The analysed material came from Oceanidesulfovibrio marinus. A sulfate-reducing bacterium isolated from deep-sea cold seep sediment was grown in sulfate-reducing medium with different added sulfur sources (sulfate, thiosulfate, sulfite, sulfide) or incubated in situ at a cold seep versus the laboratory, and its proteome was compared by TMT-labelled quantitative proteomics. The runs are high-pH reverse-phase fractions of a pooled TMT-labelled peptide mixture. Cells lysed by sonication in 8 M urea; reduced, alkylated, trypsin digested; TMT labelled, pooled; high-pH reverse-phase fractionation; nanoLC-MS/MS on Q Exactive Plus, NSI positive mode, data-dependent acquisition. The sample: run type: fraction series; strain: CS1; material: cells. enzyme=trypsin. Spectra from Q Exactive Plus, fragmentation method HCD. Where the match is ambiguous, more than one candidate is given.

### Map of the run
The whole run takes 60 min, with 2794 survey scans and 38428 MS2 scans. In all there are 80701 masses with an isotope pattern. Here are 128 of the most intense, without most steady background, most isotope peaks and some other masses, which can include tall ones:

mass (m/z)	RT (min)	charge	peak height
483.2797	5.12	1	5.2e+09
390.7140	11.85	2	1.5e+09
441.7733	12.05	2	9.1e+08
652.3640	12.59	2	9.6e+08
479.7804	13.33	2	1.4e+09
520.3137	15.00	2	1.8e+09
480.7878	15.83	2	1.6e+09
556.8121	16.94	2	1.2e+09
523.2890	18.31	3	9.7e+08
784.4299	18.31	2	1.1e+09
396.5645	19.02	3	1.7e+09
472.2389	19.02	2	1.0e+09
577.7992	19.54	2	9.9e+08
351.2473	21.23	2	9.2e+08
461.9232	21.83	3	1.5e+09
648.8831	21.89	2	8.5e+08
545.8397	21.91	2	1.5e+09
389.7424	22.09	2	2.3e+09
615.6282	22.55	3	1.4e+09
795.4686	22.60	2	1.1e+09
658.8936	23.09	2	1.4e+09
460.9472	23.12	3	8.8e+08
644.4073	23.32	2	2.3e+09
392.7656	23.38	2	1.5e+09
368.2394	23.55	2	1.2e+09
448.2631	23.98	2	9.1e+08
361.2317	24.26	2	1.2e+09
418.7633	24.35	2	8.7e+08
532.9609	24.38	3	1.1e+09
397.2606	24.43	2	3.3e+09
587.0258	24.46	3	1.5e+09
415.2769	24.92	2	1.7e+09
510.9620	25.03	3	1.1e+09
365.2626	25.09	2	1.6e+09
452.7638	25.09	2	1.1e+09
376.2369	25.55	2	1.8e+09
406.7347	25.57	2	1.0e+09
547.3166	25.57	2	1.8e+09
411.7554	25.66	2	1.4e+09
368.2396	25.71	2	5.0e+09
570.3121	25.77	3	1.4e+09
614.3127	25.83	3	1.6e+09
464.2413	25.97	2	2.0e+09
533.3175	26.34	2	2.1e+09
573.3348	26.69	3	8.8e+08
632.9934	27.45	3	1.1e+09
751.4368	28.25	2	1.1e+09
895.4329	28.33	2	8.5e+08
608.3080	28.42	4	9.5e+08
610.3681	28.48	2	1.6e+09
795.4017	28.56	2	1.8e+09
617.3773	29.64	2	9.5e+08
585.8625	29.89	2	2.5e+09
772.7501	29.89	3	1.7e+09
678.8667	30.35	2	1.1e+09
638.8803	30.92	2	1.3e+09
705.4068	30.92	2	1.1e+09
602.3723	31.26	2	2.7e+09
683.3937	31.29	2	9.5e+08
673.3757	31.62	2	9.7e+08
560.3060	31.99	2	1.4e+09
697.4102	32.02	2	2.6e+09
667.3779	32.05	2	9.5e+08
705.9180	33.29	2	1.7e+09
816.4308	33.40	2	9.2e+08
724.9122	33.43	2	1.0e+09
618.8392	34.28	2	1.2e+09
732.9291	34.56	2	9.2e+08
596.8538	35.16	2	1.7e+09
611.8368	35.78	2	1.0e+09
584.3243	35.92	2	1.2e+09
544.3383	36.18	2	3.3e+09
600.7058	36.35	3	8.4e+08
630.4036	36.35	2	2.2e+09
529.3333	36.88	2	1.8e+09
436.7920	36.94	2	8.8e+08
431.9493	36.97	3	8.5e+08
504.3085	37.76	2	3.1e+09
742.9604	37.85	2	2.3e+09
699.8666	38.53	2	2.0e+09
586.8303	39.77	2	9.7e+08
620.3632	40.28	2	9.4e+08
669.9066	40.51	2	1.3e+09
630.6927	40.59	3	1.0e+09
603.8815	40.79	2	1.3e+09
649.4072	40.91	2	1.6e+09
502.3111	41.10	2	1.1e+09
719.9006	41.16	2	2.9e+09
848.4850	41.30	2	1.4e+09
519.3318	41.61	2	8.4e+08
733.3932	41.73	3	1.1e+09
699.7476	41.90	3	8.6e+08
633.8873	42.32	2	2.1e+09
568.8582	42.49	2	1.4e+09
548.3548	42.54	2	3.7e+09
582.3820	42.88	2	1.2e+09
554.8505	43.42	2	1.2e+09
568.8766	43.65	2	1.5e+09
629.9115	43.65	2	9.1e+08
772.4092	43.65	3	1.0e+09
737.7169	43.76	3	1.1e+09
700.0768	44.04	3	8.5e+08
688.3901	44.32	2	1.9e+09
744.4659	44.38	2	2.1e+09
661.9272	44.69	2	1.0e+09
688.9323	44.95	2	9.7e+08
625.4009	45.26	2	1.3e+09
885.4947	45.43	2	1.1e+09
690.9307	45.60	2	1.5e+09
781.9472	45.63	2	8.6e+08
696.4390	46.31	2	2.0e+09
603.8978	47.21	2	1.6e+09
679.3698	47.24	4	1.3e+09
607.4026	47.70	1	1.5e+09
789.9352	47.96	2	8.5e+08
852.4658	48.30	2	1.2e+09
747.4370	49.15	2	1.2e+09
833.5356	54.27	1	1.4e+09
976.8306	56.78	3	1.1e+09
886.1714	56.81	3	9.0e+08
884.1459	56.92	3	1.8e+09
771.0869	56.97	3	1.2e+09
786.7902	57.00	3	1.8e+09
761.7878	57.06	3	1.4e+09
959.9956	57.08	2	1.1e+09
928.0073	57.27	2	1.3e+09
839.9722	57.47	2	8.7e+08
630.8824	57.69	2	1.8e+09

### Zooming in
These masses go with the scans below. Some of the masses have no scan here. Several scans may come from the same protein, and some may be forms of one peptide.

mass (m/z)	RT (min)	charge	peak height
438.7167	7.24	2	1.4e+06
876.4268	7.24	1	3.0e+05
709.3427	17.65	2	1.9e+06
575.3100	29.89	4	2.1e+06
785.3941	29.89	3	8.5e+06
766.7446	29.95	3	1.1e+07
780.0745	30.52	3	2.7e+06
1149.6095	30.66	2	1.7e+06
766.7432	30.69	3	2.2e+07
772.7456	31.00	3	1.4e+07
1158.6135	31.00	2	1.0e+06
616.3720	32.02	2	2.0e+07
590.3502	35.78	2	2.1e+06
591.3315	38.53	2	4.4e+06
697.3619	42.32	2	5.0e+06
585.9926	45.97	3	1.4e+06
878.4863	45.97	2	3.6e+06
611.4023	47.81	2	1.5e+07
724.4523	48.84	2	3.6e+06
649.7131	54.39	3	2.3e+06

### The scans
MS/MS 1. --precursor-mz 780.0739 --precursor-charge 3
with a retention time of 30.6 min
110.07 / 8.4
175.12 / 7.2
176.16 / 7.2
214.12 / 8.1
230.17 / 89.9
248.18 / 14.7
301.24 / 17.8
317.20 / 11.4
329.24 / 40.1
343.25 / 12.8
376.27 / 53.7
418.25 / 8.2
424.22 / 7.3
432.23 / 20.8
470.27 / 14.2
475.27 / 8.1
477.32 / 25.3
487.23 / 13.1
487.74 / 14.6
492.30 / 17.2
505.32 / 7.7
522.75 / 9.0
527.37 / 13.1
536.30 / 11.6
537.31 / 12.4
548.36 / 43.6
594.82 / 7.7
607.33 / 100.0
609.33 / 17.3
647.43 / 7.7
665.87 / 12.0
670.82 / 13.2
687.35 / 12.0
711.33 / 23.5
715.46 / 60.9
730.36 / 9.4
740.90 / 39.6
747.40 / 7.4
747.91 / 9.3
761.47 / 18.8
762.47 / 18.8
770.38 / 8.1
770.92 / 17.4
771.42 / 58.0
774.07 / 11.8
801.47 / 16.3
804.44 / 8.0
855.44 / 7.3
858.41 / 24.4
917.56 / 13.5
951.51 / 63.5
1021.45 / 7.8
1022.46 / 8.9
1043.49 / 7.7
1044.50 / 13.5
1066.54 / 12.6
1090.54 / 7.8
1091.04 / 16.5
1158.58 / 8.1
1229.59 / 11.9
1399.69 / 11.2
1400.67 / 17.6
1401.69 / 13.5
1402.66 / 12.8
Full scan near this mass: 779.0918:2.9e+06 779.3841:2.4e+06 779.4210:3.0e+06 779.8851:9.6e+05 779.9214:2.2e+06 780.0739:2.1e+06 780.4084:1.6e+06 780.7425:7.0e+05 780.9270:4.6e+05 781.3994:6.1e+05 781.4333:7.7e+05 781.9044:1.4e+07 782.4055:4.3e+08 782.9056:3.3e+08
Explained peaks: 230.17 [tag ion], 376.27 [y1], 548.36 [y3], 740.90 [y14^2], 477.32 [y2], 858.41 [b8], 761.47 [y5], 917.56 [y7], 774.07 [precursor-H2O^3], 317.20 [b1], 418.25 [b2], 475.27 [b3], 1043.49 [b11], 647.43 [y4], 855.44 [y17^2]
Ranked matches:
* (tmt)-STGPGGGDGGALGADGVNVATK(tmt) + a sodium ion in place of a proton (+21.982 Da) (site open), probability 0.90
From: Outer membrane homotrimeric porin (DQK91_00960, A0A6P1ZL49)

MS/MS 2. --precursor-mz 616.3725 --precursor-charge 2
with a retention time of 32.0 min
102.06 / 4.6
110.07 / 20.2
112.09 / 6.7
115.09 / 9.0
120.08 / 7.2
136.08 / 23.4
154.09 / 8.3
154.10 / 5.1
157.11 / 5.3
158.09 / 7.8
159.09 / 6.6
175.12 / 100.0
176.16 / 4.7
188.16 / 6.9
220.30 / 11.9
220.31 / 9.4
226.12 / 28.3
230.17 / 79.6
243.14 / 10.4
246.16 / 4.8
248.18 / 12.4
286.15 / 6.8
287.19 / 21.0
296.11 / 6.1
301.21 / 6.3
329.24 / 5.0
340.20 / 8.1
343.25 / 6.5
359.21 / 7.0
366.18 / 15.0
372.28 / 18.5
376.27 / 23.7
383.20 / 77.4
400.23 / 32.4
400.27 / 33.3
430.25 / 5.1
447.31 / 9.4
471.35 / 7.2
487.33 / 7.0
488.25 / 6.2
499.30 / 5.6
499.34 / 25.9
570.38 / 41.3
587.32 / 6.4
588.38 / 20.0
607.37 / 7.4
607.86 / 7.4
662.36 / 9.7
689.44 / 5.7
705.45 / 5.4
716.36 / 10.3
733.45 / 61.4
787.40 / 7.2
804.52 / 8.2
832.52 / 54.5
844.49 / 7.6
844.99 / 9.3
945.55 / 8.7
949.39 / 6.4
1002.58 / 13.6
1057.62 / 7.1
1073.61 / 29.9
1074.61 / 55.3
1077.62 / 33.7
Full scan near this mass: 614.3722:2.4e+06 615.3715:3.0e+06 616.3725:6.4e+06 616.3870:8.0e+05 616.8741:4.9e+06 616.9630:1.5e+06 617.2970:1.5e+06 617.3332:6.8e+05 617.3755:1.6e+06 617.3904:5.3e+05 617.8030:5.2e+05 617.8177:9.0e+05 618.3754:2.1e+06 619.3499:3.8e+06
Explained peaks: 175.12 [y1], 230.17 [tag ion], 383.20 [y3-NH3], 570.38 [b4], 400.27 [b2], 400.23 [y3], 226.12 [internal-PQ], 499.34 [b3], 136.08 [imm(Y)], 287.19 [b1], 372.28 [a2], 662.36 [y5], 945.55 [y8], 158.09 [y1-NH3], 607.37 [precursor-H2O^2], 607.86 [precursor-NH3^2], 471.35 [a3], 1057.62 [b8], 286.15 [y2-NH3], 112.09 [imm(R-NH3)], 499.30 [y4], 157.11 [y1-H2O]
Ranked matches:
* (tmt)-GLVAYVPQR, probability 0.99
From: Metal ABC transporter ATP-binding protein (E8L03_07575, A0ABX6NKR7)

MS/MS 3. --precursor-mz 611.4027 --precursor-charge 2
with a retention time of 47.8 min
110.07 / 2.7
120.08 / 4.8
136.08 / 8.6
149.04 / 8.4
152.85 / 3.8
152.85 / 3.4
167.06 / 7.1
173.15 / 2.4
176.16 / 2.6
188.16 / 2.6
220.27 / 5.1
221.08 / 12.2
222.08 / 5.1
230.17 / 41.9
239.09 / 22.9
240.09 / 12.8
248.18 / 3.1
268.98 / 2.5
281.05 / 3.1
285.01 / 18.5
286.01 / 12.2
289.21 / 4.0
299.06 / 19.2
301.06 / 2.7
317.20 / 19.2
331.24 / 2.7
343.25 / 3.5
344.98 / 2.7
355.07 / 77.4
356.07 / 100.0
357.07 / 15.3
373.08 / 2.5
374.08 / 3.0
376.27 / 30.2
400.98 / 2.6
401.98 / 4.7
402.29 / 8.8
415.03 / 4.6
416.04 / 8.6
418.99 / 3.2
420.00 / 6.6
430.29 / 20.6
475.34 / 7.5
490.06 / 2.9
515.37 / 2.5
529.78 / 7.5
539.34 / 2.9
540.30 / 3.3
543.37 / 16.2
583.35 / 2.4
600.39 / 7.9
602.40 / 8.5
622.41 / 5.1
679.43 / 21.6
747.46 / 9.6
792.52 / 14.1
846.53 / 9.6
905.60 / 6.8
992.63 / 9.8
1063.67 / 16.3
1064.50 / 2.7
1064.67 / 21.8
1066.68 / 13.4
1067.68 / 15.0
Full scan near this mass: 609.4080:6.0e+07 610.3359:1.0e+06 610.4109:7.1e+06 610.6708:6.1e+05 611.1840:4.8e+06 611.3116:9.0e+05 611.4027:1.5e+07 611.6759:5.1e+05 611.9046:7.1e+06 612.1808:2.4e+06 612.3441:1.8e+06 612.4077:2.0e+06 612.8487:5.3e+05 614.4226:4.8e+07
Explained peaks: 230.17 [tag ion], 376.27 [y1], 679.43 [y4], 430.29 [b2], 317.20 [b1], 543.37 [b3], 792.52 [y5], 747.46 [b5], 846.53 [b6], 402.29 [a2], 602.40 [precursor-H2O^2], 600.39 [b4], 475.34 [y2], 905.60 [y6], 622.41 [y3], 120.08 [imm(F)], 289.21 [a1], 515.37 [a3]
Ranked matches:
* (tmt)-SILGFVK(tmt), probability 0.99
From: Metal ABC transporter ATP-binding protein (E8L03_07575, A0ABX6NKR7)

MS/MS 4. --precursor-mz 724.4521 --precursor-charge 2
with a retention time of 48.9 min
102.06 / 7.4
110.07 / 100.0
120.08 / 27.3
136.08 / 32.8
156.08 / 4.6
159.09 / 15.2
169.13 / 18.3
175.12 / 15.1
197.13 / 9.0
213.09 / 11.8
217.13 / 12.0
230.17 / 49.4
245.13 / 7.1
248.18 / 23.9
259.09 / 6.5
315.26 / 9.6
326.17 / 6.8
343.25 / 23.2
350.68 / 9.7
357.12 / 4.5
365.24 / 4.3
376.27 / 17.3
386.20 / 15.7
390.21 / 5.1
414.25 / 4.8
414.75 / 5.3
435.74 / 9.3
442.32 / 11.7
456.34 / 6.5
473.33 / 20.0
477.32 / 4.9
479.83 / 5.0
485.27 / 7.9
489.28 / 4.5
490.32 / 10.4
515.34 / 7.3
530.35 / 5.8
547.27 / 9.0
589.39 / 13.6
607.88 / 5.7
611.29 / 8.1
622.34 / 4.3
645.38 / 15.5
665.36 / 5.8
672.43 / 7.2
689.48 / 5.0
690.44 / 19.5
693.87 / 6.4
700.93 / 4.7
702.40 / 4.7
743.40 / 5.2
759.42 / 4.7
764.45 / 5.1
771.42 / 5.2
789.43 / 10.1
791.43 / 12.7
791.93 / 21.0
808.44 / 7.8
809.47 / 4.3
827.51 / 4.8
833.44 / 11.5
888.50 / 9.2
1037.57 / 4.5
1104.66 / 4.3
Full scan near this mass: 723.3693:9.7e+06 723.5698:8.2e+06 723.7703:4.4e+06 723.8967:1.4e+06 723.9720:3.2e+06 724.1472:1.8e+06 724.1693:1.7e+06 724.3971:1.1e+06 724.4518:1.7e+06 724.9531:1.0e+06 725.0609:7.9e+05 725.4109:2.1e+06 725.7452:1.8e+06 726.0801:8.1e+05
Explained peaks: 230.17 [tag ion], 376.27 [y1], 547.27 [b3], 689.48 [y4], 477.32 [y2], 759.42 [b5]
Ranked matches:
* (tmt)-MADLVLVTK(tmt), probability 0.90
From: CobW/HypB/UreG nucleotide-binding domain-containing protein (E8L03_11715, A0ABX6NH10)

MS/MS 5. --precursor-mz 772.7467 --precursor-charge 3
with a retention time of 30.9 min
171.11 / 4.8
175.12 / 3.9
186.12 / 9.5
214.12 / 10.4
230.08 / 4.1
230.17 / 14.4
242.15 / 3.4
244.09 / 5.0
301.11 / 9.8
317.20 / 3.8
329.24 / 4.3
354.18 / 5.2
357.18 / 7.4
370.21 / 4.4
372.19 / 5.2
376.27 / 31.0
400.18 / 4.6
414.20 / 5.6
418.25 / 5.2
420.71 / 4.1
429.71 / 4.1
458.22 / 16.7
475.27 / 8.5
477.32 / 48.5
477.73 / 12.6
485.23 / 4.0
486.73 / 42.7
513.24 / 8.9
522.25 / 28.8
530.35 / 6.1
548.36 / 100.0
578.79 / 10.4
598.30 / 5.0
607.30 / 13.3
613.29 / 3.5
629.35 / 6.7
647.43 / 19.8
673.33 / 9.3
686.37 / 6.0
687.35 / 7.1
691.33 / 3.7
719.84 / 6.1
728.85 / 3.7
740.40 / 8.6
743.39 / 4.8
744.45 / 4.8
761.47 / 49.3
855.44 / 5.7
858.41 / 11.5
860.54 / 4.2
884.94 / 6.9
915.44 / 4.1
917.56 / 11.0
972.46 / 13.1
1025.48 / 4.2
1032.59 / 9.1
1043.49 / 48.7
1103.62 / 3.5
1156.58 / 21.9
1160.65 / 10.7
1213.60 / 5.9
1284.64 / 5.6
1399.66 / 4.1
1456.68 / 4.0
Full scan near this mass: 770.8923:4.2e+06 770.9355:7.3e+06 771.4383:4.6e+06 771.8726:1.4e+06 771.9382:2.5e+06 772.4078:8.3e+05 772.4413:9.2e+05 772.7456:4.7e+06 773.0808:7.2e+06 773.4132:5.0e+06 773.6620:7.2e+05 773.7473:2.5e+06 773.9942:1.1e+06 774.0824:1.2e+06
Compared with scan 1, the neutral mass is about 21.98 Da lighter. The peaks in common include scan 1's b8, b11, y1, y2, y3, y4, y5 and y7.
Explained peaks: 548.36 [y3], 761.47 [y5], 1043.49 [b11], 477.32 [y2], 376.27 [y1], 1156.58 [b12], 647.43 [y4], 230.17 [tag ion], 972.46 [b10], 858.41 [b8], 917.56 [y7], 1160.65 [y10], 214.12 [internal-VN], 301.11 [internal-DGGA], 186.12 [internal-VN-CO], 1032.59 [y8], 475.27 [b3], 357.18 [internal-LGAD], 629.35 [b5], 530.35 [y3-H2O], 686.37 [b6], 1213.60 [b13], 1284.64 [b14], 418.25 [b2], 244.09 [internal-GAD], 171.11 [internal-LG], 743.39 [b7], 370.21 [internal-GVNV], 860.54 [y6], 1025.48 [b11-H2O], 230.08 [internal-GGD], 915.44 [b9], 1399.66 [b15], 1456.68 [b16], 317.20 [b1], 1103.62 [y9], 242.15 [internal-GAL]
Ranked matches:
* (tmt)-STGPGGGDGGALGADGVNVATK(tmt), probability 0.99
From: Outer membrane homotrimeric porin (DQK91_00960, A0A6P1ZL49)

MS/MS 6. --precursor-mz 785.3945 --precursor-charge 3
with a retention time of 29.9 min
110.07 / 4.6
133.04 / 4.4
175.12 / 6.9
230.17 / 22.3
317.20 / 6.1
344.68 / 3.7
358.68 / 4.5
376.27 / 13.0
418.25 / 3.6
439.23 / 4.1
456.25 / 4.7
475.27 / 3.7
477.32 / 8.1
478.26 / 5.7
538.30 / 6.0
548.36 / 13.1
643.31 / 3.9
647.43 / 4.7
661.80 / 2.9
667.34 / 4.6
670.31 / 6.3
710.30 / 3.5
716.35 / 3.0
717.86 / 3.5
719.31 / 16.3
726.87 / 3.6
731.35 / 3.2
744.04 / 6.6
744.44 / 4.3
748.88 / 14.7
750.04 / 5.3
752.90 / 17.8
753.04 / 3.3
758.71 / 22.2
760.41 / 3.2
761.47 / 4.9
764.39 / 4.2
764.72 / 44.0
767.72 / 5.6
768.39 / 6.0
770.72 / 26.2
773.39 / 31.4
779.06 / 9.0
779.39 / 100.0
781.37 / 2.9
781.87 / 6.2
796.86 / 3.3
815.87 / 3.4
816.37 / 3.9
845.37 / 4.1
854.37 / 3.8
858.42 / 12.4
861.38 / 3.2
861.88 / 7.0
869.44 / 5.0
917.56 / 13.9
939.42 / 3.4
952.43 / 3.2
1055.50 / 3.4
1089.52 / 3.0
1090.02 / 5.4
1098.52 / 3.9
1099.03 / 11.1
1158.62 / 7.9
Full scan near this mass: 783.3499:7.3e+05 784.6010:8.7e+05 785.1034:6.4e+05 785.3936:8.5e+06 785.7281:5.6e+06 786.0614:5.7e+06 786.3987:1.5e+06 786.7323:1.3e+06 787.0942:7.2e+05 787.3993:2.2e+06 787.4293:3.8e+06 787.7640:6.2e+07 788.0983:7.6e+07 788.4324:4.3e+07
Explained peaks: 779.39 [precursor-H2O^3], 230.17 [tag ion], 748.88 [y14^2], 917.56 [y7], 548.36 [y3], 376.27 [y1], 858.42 [b8], 477.32 [y2], 317.20 [b1], 761.47 [y5], 647.43 [y4], 744.44 [y5-NH3], 475.27 [b3], 418.25 [b2]
Ranked matches:
* (tmt)-STGPGGGDGGALGADGVNVATK(tmt) with a calcium ion in place of two protons (+37.947 Da) (unlocalised), probability 0.40
From: Outer membrane homotrimeric porin (DQK91_00960, A0A6P1ZL49), if the peptide is right

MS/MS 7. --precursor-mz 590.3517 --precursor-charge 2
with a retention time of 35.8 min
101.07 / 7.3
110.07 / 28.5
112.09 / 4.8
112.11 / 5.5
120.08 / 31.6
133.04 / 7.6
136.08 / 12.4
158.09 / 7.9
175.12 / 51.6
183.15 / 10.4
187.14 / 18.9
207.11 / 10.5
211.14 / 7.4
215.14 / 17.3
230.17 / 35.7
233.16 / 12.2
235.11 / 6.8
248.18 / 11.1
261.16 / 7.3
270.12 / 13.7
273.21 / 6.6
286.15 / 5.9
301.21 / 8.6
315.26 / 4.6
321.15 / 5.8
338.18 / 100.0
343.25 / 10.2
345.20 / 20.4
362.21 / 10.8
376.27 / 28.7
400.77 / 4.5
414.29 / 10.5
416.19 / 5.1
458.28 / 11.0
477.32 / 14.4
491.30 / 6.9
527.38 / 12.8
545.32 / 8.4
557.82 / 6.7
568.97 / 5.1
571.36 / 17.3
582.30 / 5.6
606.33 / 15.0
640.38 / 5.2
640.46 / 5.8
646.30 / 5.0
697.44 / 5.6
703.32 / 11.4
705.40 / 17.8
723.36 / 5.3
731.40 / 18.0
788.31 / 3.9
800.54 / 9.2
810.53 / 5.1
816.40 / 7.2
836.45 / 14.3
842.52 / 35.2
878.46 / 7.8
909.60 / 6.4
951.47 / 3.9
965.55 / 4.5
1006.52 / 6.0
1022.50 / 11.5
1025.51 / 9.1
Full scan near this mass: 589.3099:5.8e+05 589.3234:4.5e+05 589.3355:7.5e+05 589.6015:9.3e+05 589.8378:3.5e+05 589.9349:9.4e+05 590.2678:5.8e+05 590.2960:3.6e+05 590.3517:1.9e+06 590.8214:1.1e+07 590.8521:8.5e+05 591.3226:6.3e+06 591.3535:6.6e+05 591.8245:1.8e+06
Explained peaks: 338.18 [y2], 175.12 [y1], 230.17 [tag ion], 842.52 [b6], 527.38 [b3], 136.08 [imm(Y)], 414.29 [b2], 301.21 [b1], 158.09 [y1-NH3], 273.21 [a1], 640.46 [b4], 321.15 [y2-NH3], 112.09 [imm(R-NH3)]
Ranked matches:
* (tmt)-ALIISDYR, probability 0.99
From: Response regulator (E8L03_15860, A0ABX6NL02)

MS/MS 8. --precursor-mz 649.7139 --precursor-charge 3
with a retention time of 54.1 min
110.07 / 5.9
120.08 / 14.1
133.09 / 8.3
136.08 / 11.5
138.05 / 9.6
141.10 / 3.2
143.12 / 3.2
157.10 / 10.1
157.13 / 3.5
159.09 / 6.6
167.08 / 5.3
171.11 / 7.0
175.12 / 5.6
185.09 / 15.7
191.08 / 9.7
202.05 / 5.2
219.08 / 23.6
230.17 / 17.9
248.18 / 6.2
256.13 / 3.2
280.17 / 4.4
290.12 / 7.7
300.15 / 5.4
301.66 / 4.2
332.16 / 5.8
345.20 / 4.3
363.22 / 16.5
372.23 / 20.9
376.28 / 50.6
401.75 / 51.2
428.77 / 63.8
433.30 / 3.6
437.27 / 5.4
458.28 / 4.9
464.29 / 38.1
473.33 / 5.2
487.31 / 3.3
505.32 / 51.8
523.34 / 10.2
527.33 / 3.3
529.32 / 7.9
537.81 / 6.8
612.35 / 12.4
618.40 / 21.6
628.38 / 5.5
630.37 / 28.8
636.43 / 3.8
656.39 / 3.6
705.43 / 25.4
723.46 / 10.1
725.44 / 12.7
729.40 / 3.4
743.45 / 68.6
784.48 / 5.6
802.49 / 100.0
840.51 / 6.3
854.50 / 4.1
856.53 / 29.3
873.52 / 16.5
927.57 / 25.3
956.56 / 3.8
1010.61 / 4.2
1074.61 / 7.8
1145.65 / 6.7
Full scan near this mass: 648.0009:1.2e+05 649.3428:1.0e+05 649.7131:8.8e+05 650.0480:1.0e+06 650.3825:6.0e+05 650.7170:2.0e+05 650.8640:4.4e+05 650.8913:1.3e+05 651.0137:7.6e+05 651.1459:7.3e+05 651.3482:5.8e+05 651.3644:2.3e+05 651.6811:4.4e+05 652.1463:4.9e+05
Explained peaks: 802.49 [y5], 743.45 [b5], 505.32 [y2], 401.75 [y5^2], 376.28 [y1], 856.53 [b6], 630.37 [b4], 705.43 [y4], 927.57 [b7], 219.08 [internal-AM(ox)], 618.40 [y3], 230.17 [tag ion], 873.52 [y6], 185.09 [internal-PS], 725.44 [b5-H2O], 612.35 [b4-H2O], 157.10 [internal-PS-CO], 191.08 [internal-AM(ox)-CO], 529.32 [b3], 1074.61 [b8], 290.12 [internal-AM(ox)A], 1145.65 [b9], 332.16 [internal-LAM(ox)], 784.48 [y5-H2O], 628.38 [precursor-CH4SO^3], 437.27 [y6^2], 167.08 [internal-PS-H2O], 458.28 [b2], 345.20 [b1], 1010.61 [b8-CH4SO], 956.56 [y7-CH4SO], 487.31 [y2-H2O], 256.13 [internal-APS]
Ranked matches:
* (tmt)-DLATILAM(ox)APSIEK(tmt), probability 0.99
From: CobW/HypB/UreG nucleotide-binding domain-containing protein (E8L03_11715, A0ABX6NH10)

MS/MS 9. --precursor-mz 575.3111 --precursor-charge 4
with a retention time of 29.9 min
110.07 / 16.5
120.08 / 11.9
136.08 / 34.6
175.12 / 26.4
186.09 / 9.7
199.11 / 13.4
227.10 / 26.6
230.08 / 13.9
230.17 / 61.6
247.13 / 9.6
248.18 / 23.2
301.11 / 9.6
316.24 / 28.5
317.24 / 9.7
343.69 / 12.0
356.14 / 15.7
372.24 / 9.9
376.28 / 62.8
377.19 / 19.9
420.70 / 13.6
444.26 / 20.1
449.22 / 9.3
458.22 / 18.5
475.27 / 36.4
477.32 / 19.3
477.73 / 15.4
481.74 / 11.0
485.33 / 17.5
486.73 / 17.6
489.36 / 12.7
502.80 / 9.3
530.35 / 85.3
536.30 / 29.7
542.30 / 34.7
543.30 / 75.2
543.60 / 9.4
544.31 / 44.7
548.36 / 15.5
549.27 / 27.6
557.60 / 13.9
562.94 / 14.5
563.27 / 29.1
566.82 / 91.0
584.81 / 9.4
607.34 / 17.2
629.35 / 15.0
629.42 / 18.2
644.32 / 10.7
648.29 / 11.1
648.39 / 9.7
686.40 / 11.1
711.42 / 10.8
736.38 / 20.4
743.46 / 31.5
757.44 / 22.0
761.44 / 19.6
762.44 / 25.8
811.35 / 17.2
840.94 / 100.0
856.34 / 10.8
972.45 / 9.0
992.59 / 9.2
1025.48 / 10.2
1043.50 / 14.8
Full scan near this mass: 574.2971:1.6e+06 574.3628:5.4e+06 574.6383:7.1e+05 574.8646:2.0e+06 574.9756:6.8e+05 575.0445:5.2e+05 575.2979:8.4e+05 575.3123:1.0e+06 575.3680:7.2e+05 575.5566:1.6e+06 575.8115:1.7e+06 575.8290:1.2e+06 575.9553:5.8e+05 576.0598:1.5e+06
Explained peaks: -
Ranked matches: no peptide assigned

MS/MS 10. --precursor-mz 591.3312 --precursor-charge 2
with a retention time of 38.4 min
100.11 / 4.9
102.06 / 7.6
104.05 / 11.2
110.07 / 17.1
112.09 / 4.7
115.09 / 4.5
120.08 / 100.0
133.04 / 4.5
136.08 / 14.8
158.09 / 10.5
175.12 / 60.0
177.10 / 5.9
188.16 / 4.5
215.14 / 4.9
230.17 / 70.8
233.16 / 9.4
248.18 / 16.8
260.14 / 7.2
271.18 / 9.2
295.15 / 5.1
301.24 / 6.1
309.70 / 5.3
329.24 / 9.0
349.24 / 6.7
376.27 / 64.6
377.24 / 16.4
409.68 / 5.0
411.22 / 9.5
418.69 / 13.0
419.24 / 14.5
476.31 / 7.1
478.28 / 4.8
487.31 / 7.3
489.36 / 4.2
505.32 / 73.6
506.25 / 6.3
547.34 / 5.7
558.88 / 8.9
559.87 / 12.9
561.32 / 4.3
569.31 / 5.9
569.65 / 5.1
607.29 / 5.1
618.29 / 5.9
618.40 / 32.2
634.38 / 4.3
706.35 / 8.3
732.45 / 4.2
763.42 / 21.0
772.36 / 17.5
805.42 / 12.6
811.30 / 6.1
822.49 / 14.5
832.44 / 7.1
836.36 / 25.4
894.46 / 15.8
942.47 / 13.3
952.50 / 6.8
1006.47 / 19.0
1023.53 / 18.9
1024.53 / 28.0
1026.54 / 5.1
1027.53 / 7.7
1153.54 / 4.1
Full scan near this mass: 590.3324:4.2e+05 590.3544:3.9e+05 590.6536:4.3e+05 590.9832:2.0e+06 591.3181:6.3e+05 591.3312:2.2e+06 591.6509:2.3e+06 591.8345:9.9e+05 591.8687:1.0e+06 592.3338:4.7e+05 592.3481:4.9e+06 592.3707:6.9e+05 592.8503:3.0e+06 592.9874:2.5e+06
Explained peaks: 120.08 [imm(F)], 230.17 [tag ion], 175.12 [y1], 763.42 [b5], 377.24 [b1], 894.46 [b6], 419.24 [y3], 805.42 [y7], 104.05 [imm(M)], 158.09 [y1-NH3], 271.18 [y2-NH3], 706.35 [y6], 102.06 [imm(E)], 476.31 [b2], 349.24 [a1], 618.29 [y5-NH3], 547.34 [b3], 112.09 [imm(R-NH3)], 634.38 [b4]
Ranked matches:
* (tmt)-FVASEMLR, probability 0.99
From: Outer membrane homotrimeric porin (DQK91_00960, A0A6P1ZL49)

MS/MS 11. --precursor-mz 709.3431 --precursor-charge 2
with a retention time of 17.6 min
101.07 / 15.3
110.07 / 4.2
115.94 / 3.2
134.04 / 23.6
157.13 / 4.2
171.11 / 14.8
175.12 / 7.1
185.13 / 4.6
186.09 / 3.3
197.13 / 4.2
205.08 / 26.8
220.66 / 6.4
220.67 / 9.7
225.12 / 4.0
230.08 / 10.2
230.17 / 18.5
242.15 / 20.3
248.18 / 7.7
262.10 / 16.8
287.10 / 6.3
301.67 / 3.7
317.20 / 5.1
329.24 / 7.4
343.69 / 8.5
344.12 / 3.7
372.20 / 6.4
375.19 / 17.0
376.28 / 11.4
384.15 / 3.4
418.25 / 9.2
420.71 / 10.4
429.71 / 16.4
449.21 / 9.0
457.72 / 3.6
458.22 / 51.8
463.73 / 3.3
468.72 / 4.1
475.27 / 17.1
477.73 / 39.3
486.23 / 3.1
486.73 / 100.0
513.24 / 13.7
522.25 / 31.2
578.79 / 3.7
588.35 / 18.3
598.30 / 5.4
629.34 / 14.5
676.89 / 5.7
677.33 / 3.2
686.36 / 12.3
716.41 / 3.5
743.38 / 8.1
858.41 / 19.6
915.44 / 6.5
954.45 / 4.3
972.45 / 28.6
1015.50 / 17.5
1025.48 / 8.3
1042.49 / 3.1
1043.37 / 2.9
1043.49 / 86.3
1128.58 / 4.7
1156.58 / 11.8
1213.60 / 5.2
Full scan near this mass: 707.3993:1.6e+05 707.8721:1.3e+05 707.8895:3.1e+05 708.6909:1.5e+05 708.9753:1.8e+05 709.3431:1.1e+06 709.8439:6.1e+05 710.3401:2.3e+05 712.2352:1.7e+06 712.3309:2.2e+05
Relative to scan 5, this peptide measures about 898.55 Da lighter. Shared peaks include scan 5's b6, b7, b8, b9, b10, b11, b12 and b13. Moved by the same mass: that scan's y8 to 134.04 (y1 here), y10 to 262.10 (y3 here).
Explained peaks: 1043.49 [b11], 972.45 [b10], 205.08 [y2], 134.04 [y1], 242.15 [internal-GAL], 858.41 [b8], 230.17 [tag ion], 1015.50 [a11], 475.27 [b3], 375.19 [y4], 262.10 [y3], 629.34 [b5], 686.36 [b6], 1156.58 [b12], 230.08 [internal-GGD], 418.25 [b2], 1025.48 [b11-H2O], 743.38 [b7], 915.44 [b9], 287.10 [internal-GGGD], 1213.60 [b13], 317.20 [b1], 1128.58 [a12], 954.45 [b10-H2O], 384.15 [internal-PGGGD], 186.09 [internal-GGA]
Ranked matches:
* (tmt)-STGPGGGDGGALGAD, probability 0.99
From: Outer membrane homotrimeric porin (DQK91_00960, A0A6P1ZL49)

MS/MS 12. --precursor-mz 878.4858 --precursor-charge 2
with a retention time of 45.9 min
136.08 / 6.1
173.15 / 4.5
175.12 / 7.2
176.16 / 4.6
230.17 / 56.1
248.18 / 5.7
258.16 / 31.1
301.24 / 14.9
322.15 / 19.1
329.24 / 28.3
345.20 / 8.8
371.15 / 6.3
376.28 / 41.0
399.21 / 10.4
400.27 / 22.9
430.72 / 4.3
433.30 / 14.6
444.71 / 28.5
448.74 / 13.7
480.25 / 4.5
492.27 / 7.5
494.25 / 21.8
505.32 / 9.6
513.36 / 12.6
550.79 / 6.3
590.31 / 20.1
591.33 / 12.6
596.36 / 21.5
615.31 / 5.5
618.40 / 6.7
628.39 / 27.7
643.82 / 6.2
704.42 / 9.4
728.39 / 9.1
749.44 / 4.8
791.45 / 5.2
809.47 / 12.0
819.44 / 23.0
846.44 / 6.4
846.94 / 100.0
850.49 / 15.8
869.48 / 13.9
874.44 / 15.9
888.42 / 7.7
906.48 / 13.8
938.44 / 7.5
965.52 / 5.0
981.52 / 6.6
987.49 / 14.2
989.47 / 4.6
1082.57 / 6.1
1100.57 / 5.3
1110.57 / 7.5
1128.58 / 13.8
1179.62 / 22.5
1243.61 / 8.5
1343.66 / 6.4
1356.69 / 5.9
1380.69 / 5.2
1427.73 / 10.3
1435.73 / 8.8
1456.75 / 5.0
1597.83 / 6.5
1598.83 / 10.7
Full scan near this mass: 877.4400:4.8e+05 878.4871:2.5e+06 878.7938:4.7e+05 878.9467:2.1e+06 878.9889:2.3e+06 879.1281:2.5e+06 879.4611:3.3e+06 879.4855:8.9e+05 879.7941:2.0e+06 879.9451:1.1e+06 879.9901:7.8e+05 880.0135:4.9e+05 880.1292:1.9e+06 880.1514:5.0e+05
Explained peaks: 230.17 [tag ion], 376.28 [y1], 329.24 [b1], 628.39 [b4], 400.27 [b2], 850.49 [y5], 301.24 [a1], 869.48 [precursor-H2O^2], 906.48 [b6], 1128.58 [y7], 513.36 [b3], 1427.73 [y10], 505.32 [y2], 1243.61 [y8], 1110.57 [y7-H2O], 618.40 [y3], 136.08 [imm(Y)], 1356.69 [y9], 791.45 [b5], 1380.69 [b10], 965.52 [y6], 749.44 [y4]
Ranked matches:
* (tmt)-VAIDYDTMLEK(tmt), probability 0.99
From: Response regulator (E8L03_15860, A0ABX6NL02)
Probable second peptide in the scan: (tmt)-HDFVC(cam)VIEGGLPTGDGGVYGK(tmt) (3+), giving 433.30 [y2], 596.36 [y3], 728.39 [b4], 809.47 [y6], 888.42 [b5], 981.52 [y8], 987.49 [b6], 1082.57 [y9], 1100.57 [b7], 1179.62 [y10], 1343.66 [b10], 1456.75 [b11]

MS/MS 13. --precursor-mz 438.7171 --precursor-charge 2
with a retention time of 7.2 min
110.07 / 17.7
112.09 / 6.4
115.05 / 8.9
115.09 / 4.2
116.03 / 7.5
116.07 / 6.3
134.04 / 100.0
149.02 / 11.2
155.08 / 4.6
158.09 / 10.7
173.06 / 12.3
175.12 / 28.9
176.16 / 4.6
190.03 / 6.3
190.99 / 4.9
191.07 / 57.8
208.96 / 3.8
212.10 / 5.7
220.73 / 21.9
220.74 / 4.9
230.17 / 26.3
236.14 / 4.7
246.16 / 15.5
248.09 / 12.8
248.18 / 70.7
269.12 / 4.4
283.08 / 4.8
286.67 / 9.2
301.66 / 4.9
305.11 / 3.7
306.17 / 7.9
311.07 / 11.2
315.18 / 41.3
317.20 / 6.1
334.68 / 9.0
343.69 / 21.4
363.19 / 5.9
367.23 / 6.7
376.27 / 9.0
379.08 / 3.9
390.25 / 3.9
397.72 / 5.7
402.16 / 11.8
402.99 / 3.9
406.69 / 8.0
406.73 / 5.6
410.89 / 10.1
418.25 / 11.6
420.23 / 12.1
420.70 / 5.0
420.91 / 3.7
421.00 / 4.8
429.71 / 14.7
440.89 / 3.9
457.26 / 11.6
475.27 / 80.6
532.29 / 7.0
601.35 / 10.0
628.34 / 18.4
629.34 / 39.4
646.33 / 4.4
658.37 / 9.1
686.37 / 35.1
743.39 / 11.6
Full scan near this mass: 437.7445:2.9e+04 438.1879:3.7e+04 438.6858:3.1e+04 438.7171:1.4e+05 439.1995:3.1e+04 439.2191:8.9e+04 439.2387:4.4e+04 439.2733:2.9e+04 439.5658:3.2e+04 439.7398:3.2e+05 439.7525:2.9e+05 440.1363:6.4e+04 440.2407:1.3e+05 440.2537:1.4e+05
Against scan 11, this peptide measures about 541.25 Da lighter. Shared peaks include that scan's b1, b2, b3, b5, b6, b7 and y1.
Explained peaks: 134.04 [y1], 475.27 [b3], 191.07 [y2], 629.34 [b5], 686.37 [b6], 230.17 [tag ion], 429.71 [precursor-H2O^2], 248.09 [y3], 173.06 [y2-H2O], 402.16 [y5], 457.26 [b3-H2O], 418.25 [b2], 743.39 [b7], 601.35 [a5], 658.37 [a6], 115.05 [internal-GG], 116.03 [y1-H2O], 317.20 [b1], 212.10 [internal-GPG], 155.08 [internal-GP], 269.12 [internal-GPGG], 390.25 [a2], 305.11 [y4]
Ranked matches:
* (tmt)-STGPGGGD, probability 0.99
From: Outer membrane homotrimeric porin (DQK91_00960, A0A6P1ZL49)

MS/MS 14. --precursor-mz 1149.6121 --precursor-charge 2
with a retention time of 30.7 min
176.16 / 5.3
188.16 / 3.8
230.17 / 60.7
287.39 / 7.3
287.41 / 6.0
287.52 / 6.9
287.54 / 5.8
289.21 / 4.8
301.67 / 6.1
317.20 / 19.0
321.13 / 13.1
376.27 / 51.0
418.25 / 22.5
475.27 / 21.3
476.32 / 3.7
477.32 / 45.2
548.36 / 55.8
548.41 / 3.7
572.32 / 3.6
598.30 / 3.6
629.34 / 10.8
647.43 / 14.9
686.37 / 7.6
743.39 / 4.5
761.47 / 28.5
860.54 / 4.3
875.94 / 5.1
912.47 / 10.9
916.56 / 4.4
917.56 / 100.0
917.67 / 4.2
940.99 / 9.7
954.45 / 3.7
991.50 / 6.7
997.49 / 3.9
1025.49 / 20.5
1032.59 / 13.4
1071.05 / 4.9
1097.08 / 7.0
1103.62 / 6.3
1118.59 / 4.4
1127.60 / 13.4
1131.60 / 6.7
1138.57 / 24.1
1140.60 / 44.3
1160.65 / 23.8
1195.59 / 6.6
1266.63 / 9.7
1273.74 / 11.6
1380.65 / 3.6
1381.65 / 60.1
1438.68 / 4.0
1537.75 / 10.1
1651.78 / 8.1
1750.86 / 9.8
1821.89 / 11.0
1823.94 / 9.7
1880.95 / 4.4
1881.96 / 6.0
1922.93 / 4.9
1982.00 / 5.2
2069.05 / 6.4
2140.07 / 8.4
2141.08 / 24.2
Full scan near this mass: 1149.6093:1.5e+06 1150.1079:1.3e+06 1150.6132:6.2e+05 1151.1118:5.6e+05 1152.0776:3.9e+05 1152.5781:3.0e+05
Compared with scan 5, the neutral mass is about 18.01 Da lighter. The peaks in common include scan 5's y3, y4, y5, y6, y7, y8, y9 and y10. Shifted by that mass: that scan's b10 to 954.45, b11 to 1025.49, b12 to 1138.57, b13 to 1195.59, b14 to 1266.63.
Explained peaks: 917.56 [y7], 230.17 [tag ion], 1381.65 [b15], 548.36 [y3], 376.27 [y1], 477.32 [y2], 1140.60 [precursor-H2O^2], 761.47 [y5], 1138.57 [b12], 1160.65 [y10], 418.25 [b2], 475.27 [b3], 1025.49 [b11], 317.20 [b1], 647.43 [y4], 1032.59 [y8], 1273.74 [y11], 1821.89 [b20], 912.47 [y19^2], 629.34 [b5], 1537.75 [b17], 1750.86 [b19], 940.99 [y20^2], 1823.94 [y19], 1266.63 [b14], 1651.78 [b18], 686.37 [b6], 991.50 [y21^2], 1195.59 [b13], 1103.62 [y9], 1881.96 [y20 13C], 1982.00 [y21], 1922.93 [b21], 289.21 [a1], 743.39 [b7], 1880.95 [y20], 860.54 [y6], 1438.68 [b16], 997.49 [a11], 954.45 [b10], 572.32 [b4]
Ranked matches:
* (tmt)-STGPGGGD(-h2o)GGALGADGVNVATK(tmt), probability 0.85
From: Outer membrane homotrimeric porin (DQK91_00960, A0A6P1ZL49)

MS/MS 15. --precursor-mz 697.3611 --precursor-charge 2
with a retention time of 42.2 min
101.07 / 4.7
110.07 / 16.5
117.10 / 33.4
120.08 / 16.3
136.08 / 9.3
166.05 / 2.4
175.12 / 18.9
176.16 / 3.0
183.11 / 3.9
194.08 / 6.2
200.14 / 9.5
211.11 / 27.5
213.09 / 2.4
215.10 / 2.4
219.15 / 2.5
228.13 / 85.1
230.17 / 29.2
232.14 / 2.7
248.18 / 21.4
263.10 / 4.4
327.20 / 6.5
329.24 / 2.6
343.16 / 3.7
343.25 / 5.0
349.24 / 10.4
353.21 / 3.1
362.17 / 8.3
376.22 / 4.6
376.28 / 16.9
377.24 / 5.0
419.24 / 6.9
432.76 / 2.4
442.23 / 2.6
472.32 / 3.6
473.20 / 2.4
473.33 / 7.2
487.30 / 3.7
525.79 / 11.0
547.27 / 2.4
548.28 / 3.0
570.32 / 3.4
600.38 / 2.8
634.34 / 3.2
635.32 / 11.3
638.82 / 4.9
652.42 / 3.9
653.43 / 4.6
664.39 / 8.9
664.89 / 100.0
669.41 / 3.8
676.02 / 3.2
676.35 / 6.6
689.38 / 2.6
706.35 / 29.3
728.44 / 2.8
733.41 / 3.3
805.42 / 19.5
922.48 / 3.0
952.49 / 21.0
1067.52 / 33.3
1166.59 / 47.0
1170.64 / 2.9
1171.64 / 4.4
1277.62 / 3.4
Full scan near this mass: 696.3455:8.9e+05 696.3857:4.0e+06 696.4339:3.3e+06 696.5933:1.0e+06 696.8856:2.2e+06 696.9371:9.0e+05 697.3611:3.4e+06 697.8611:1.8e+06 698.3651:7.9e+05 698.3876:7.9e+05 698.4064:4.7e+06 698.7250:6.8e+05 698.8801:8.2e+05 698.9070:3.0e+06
Compared with scan 10, the neutral mass is about 212.06 Da heavier. The peaks in common include that scan's y1, y3, y6 and y7.
Explained peaks: 228.13 [b2], 1166.59 [y10], 1067.52 [y9], 706.35 [y6], 211.11 [b2-NH3], 952.49 [y8], 805.42 [y7], 175.12 [y1], 120.08 [imm(F)], 635.32 [y5], 200.14 [a2], 362.17 [internal-VDF], 419.24 [y3], 327.20 [b3], 638.82 [y11-H2O^2], 101.07 [imm(Q)], 263.10 [internal-DF], 343.16 [internal-QVD], 1277.62 [y11-NH3], 548.28 [y4], 442.23 [b4], 215.10 [internal-VD]
Ranked matches:
* VQVDFVASEMLR, probability 0.99
From: Outer membrane homotrimeric porin (DQK91_00960, A0A6P1ZL49)

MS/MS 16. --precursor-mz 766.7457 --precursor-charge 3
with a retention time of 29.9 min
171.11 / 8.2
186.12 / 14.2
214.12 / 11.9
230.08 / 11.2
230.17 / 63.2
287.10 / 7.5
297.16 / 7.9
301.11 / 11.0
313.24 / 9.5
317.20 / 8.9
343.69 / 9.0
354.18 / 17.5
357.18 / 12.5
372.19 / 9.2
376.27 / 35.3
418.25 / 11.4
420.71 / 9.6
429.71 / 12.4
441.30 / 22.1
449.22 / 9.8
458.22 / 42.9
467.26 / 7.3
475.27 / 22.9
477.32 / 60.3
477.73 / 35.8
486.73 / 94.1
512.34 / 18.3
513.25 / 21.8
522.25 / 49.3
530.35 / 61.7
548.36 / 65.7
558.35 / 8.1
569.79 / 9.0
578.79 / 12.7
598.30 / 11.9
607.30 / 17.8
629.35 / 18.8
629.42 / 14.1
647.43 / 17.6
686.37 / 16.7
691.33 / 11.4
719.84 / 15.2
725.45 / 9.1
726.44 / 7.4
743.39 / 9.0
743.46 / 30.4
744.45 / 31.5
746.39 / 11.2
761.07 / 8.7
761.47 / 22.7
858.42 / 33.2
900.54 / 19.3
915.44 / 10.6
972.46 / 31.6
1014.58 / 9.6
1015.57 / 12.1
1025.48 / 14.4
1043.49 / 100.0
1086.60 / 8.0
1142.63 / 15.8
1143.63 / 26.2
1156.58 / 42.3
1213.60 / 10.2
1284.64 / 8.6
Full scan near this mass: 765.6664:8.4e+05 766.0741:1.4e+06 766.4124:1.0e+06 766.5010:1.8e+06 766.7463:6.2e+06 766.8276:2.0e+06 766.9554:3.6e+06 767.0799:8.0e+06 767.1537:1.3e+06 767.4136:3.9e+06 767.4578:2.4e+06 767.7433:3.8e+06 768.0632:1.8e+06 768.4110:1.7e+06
Explained peaks: -
Ranked matches: unassigned

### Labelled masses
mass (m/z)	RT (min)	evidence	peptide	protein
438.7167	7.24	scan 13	(tmt)-STGPGGGD	Outer membrane homotrimeric porin (A0A6P1ZL49)
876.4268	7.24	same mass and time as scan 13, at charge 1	(tmt)-STGPGGGD	Outer membrane homotrimeric porin (A0A6P1ZL49)
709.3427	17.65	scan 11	(tmt)-STGPGGGDGGALGAD	Outer membrane homotrimeric porin (A0A6P1ZL49)
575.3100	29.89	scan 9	unknown	-
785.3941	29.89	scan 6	(tmt)-STGPGGGDGGALGADGVNVATK(tmt), carrying a calcium ion in place of two protons (+37.947 Da) at an undetermined site (only a guess)	Outer membrane homotrimeric porin (A0A6P1ZL49), if the peptide is right
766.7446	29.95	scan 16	unknown	-
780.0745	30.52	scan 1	(tmt)-STGPGGGDGGALGADGVNVATK(tmt) plus a sodium ion in place of a proton (+21.982 Da), site not determined	Outer membrane homotrimeric porin (A0A6P1ZL49)
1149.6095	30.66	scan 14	(tmt)-STGPGGGD(-h2o)GGALGADGVNVATK(tmt)	Outer membrane homotrimeric porin (A0A6P1ZL49)
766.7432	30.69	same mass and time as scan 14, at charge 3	(tmt)-STGPGGGD(-h2o)GGALGADGVNVATK(tmt)	Outer membrane homotrimeric porin (A0A6P1ZL49)
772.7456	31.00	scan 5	(tmt)-STGPGGGDGGALGADGVNVATK(tmt)	Outer membrane homotrimeric porin (A0A6P1ZL49)
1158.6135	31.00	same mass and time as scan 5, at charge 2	(tmt)-STGPGGGDGGALGADGVNVATK(tmt)	Outer membrane homotrimeric porin (A0A6P1ZL49)
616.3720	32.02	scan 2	(tmt)-GLVAYVPQR	Metal ABC transporter ATP-binding protein (A0ABX6NKR7)
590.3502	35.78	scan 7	(tmt)-ALIISDYR	Response regulator (A0ABX6NL02)
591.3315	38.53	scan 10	(tmt)-FVASEMLR	Outer membrane homotrimeric porin (A0A6P1ZL49)
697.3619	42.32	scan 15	VQVDFVASEMLR	Outer membrane homotrimeric porin (A0A6P1ZL49)
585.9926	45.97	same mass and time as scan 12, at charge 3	(tmt)-VAIDYDTMLEK(tmt)	Response regulator (A0ABX6NL02)
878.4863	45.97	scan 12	(tmt)-VAIDYDTMLEK(tmt)	Response regulator (A0ABX6NL02)
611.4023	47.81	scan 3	(tmt)-SILGFVK(tmt)	Metal ABC transporter ATP-binding protein (A0ABX6NKR7)
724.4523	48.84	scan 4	(tmt)-MADLVLVTK(tmt)	CobW/HypB/UreG nucleotide-binding domain-containing protein (A0ABX6NH10)
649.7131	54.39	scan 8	(tmt)-DLATILAM(ox)APSIEK(tmt)	CobW/HypB/UreG nucleotide-binding domain-containing protein (A0ABX6NH10)

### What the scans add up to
- Scans 1, 5, 10, 11, 13, 14 and 15: 5 peptides of Outer membrane homotrimeric porin (DQK91_00960, A0A6P1ZL49). These scans cover residues 65-76 and 91-112 of its 534 residues. Scan 6 may belong here too.
- Scans 2 and 3: 2 peptides of Metal ABC transporter ATP-binding protein (E8L03_07575, A0ABX6NKR7). These scans cover residues 52-58 and 76-84 of its 261 residues.
- Scans 4 and 8: 2 peptides of CobW/HypB/UreG nucleotide-binding domain-containing protein (E8L03_11715, A0ABX6NH10). These scans cover residues 130-138 and 176-189 of its 233 residues.
- Scans 7 and 12: 2 peptides of Response regulator (E8L03_15860, A0ABX6NL02). These scans cover residues 49-56 and 272-282 of its 406 residues.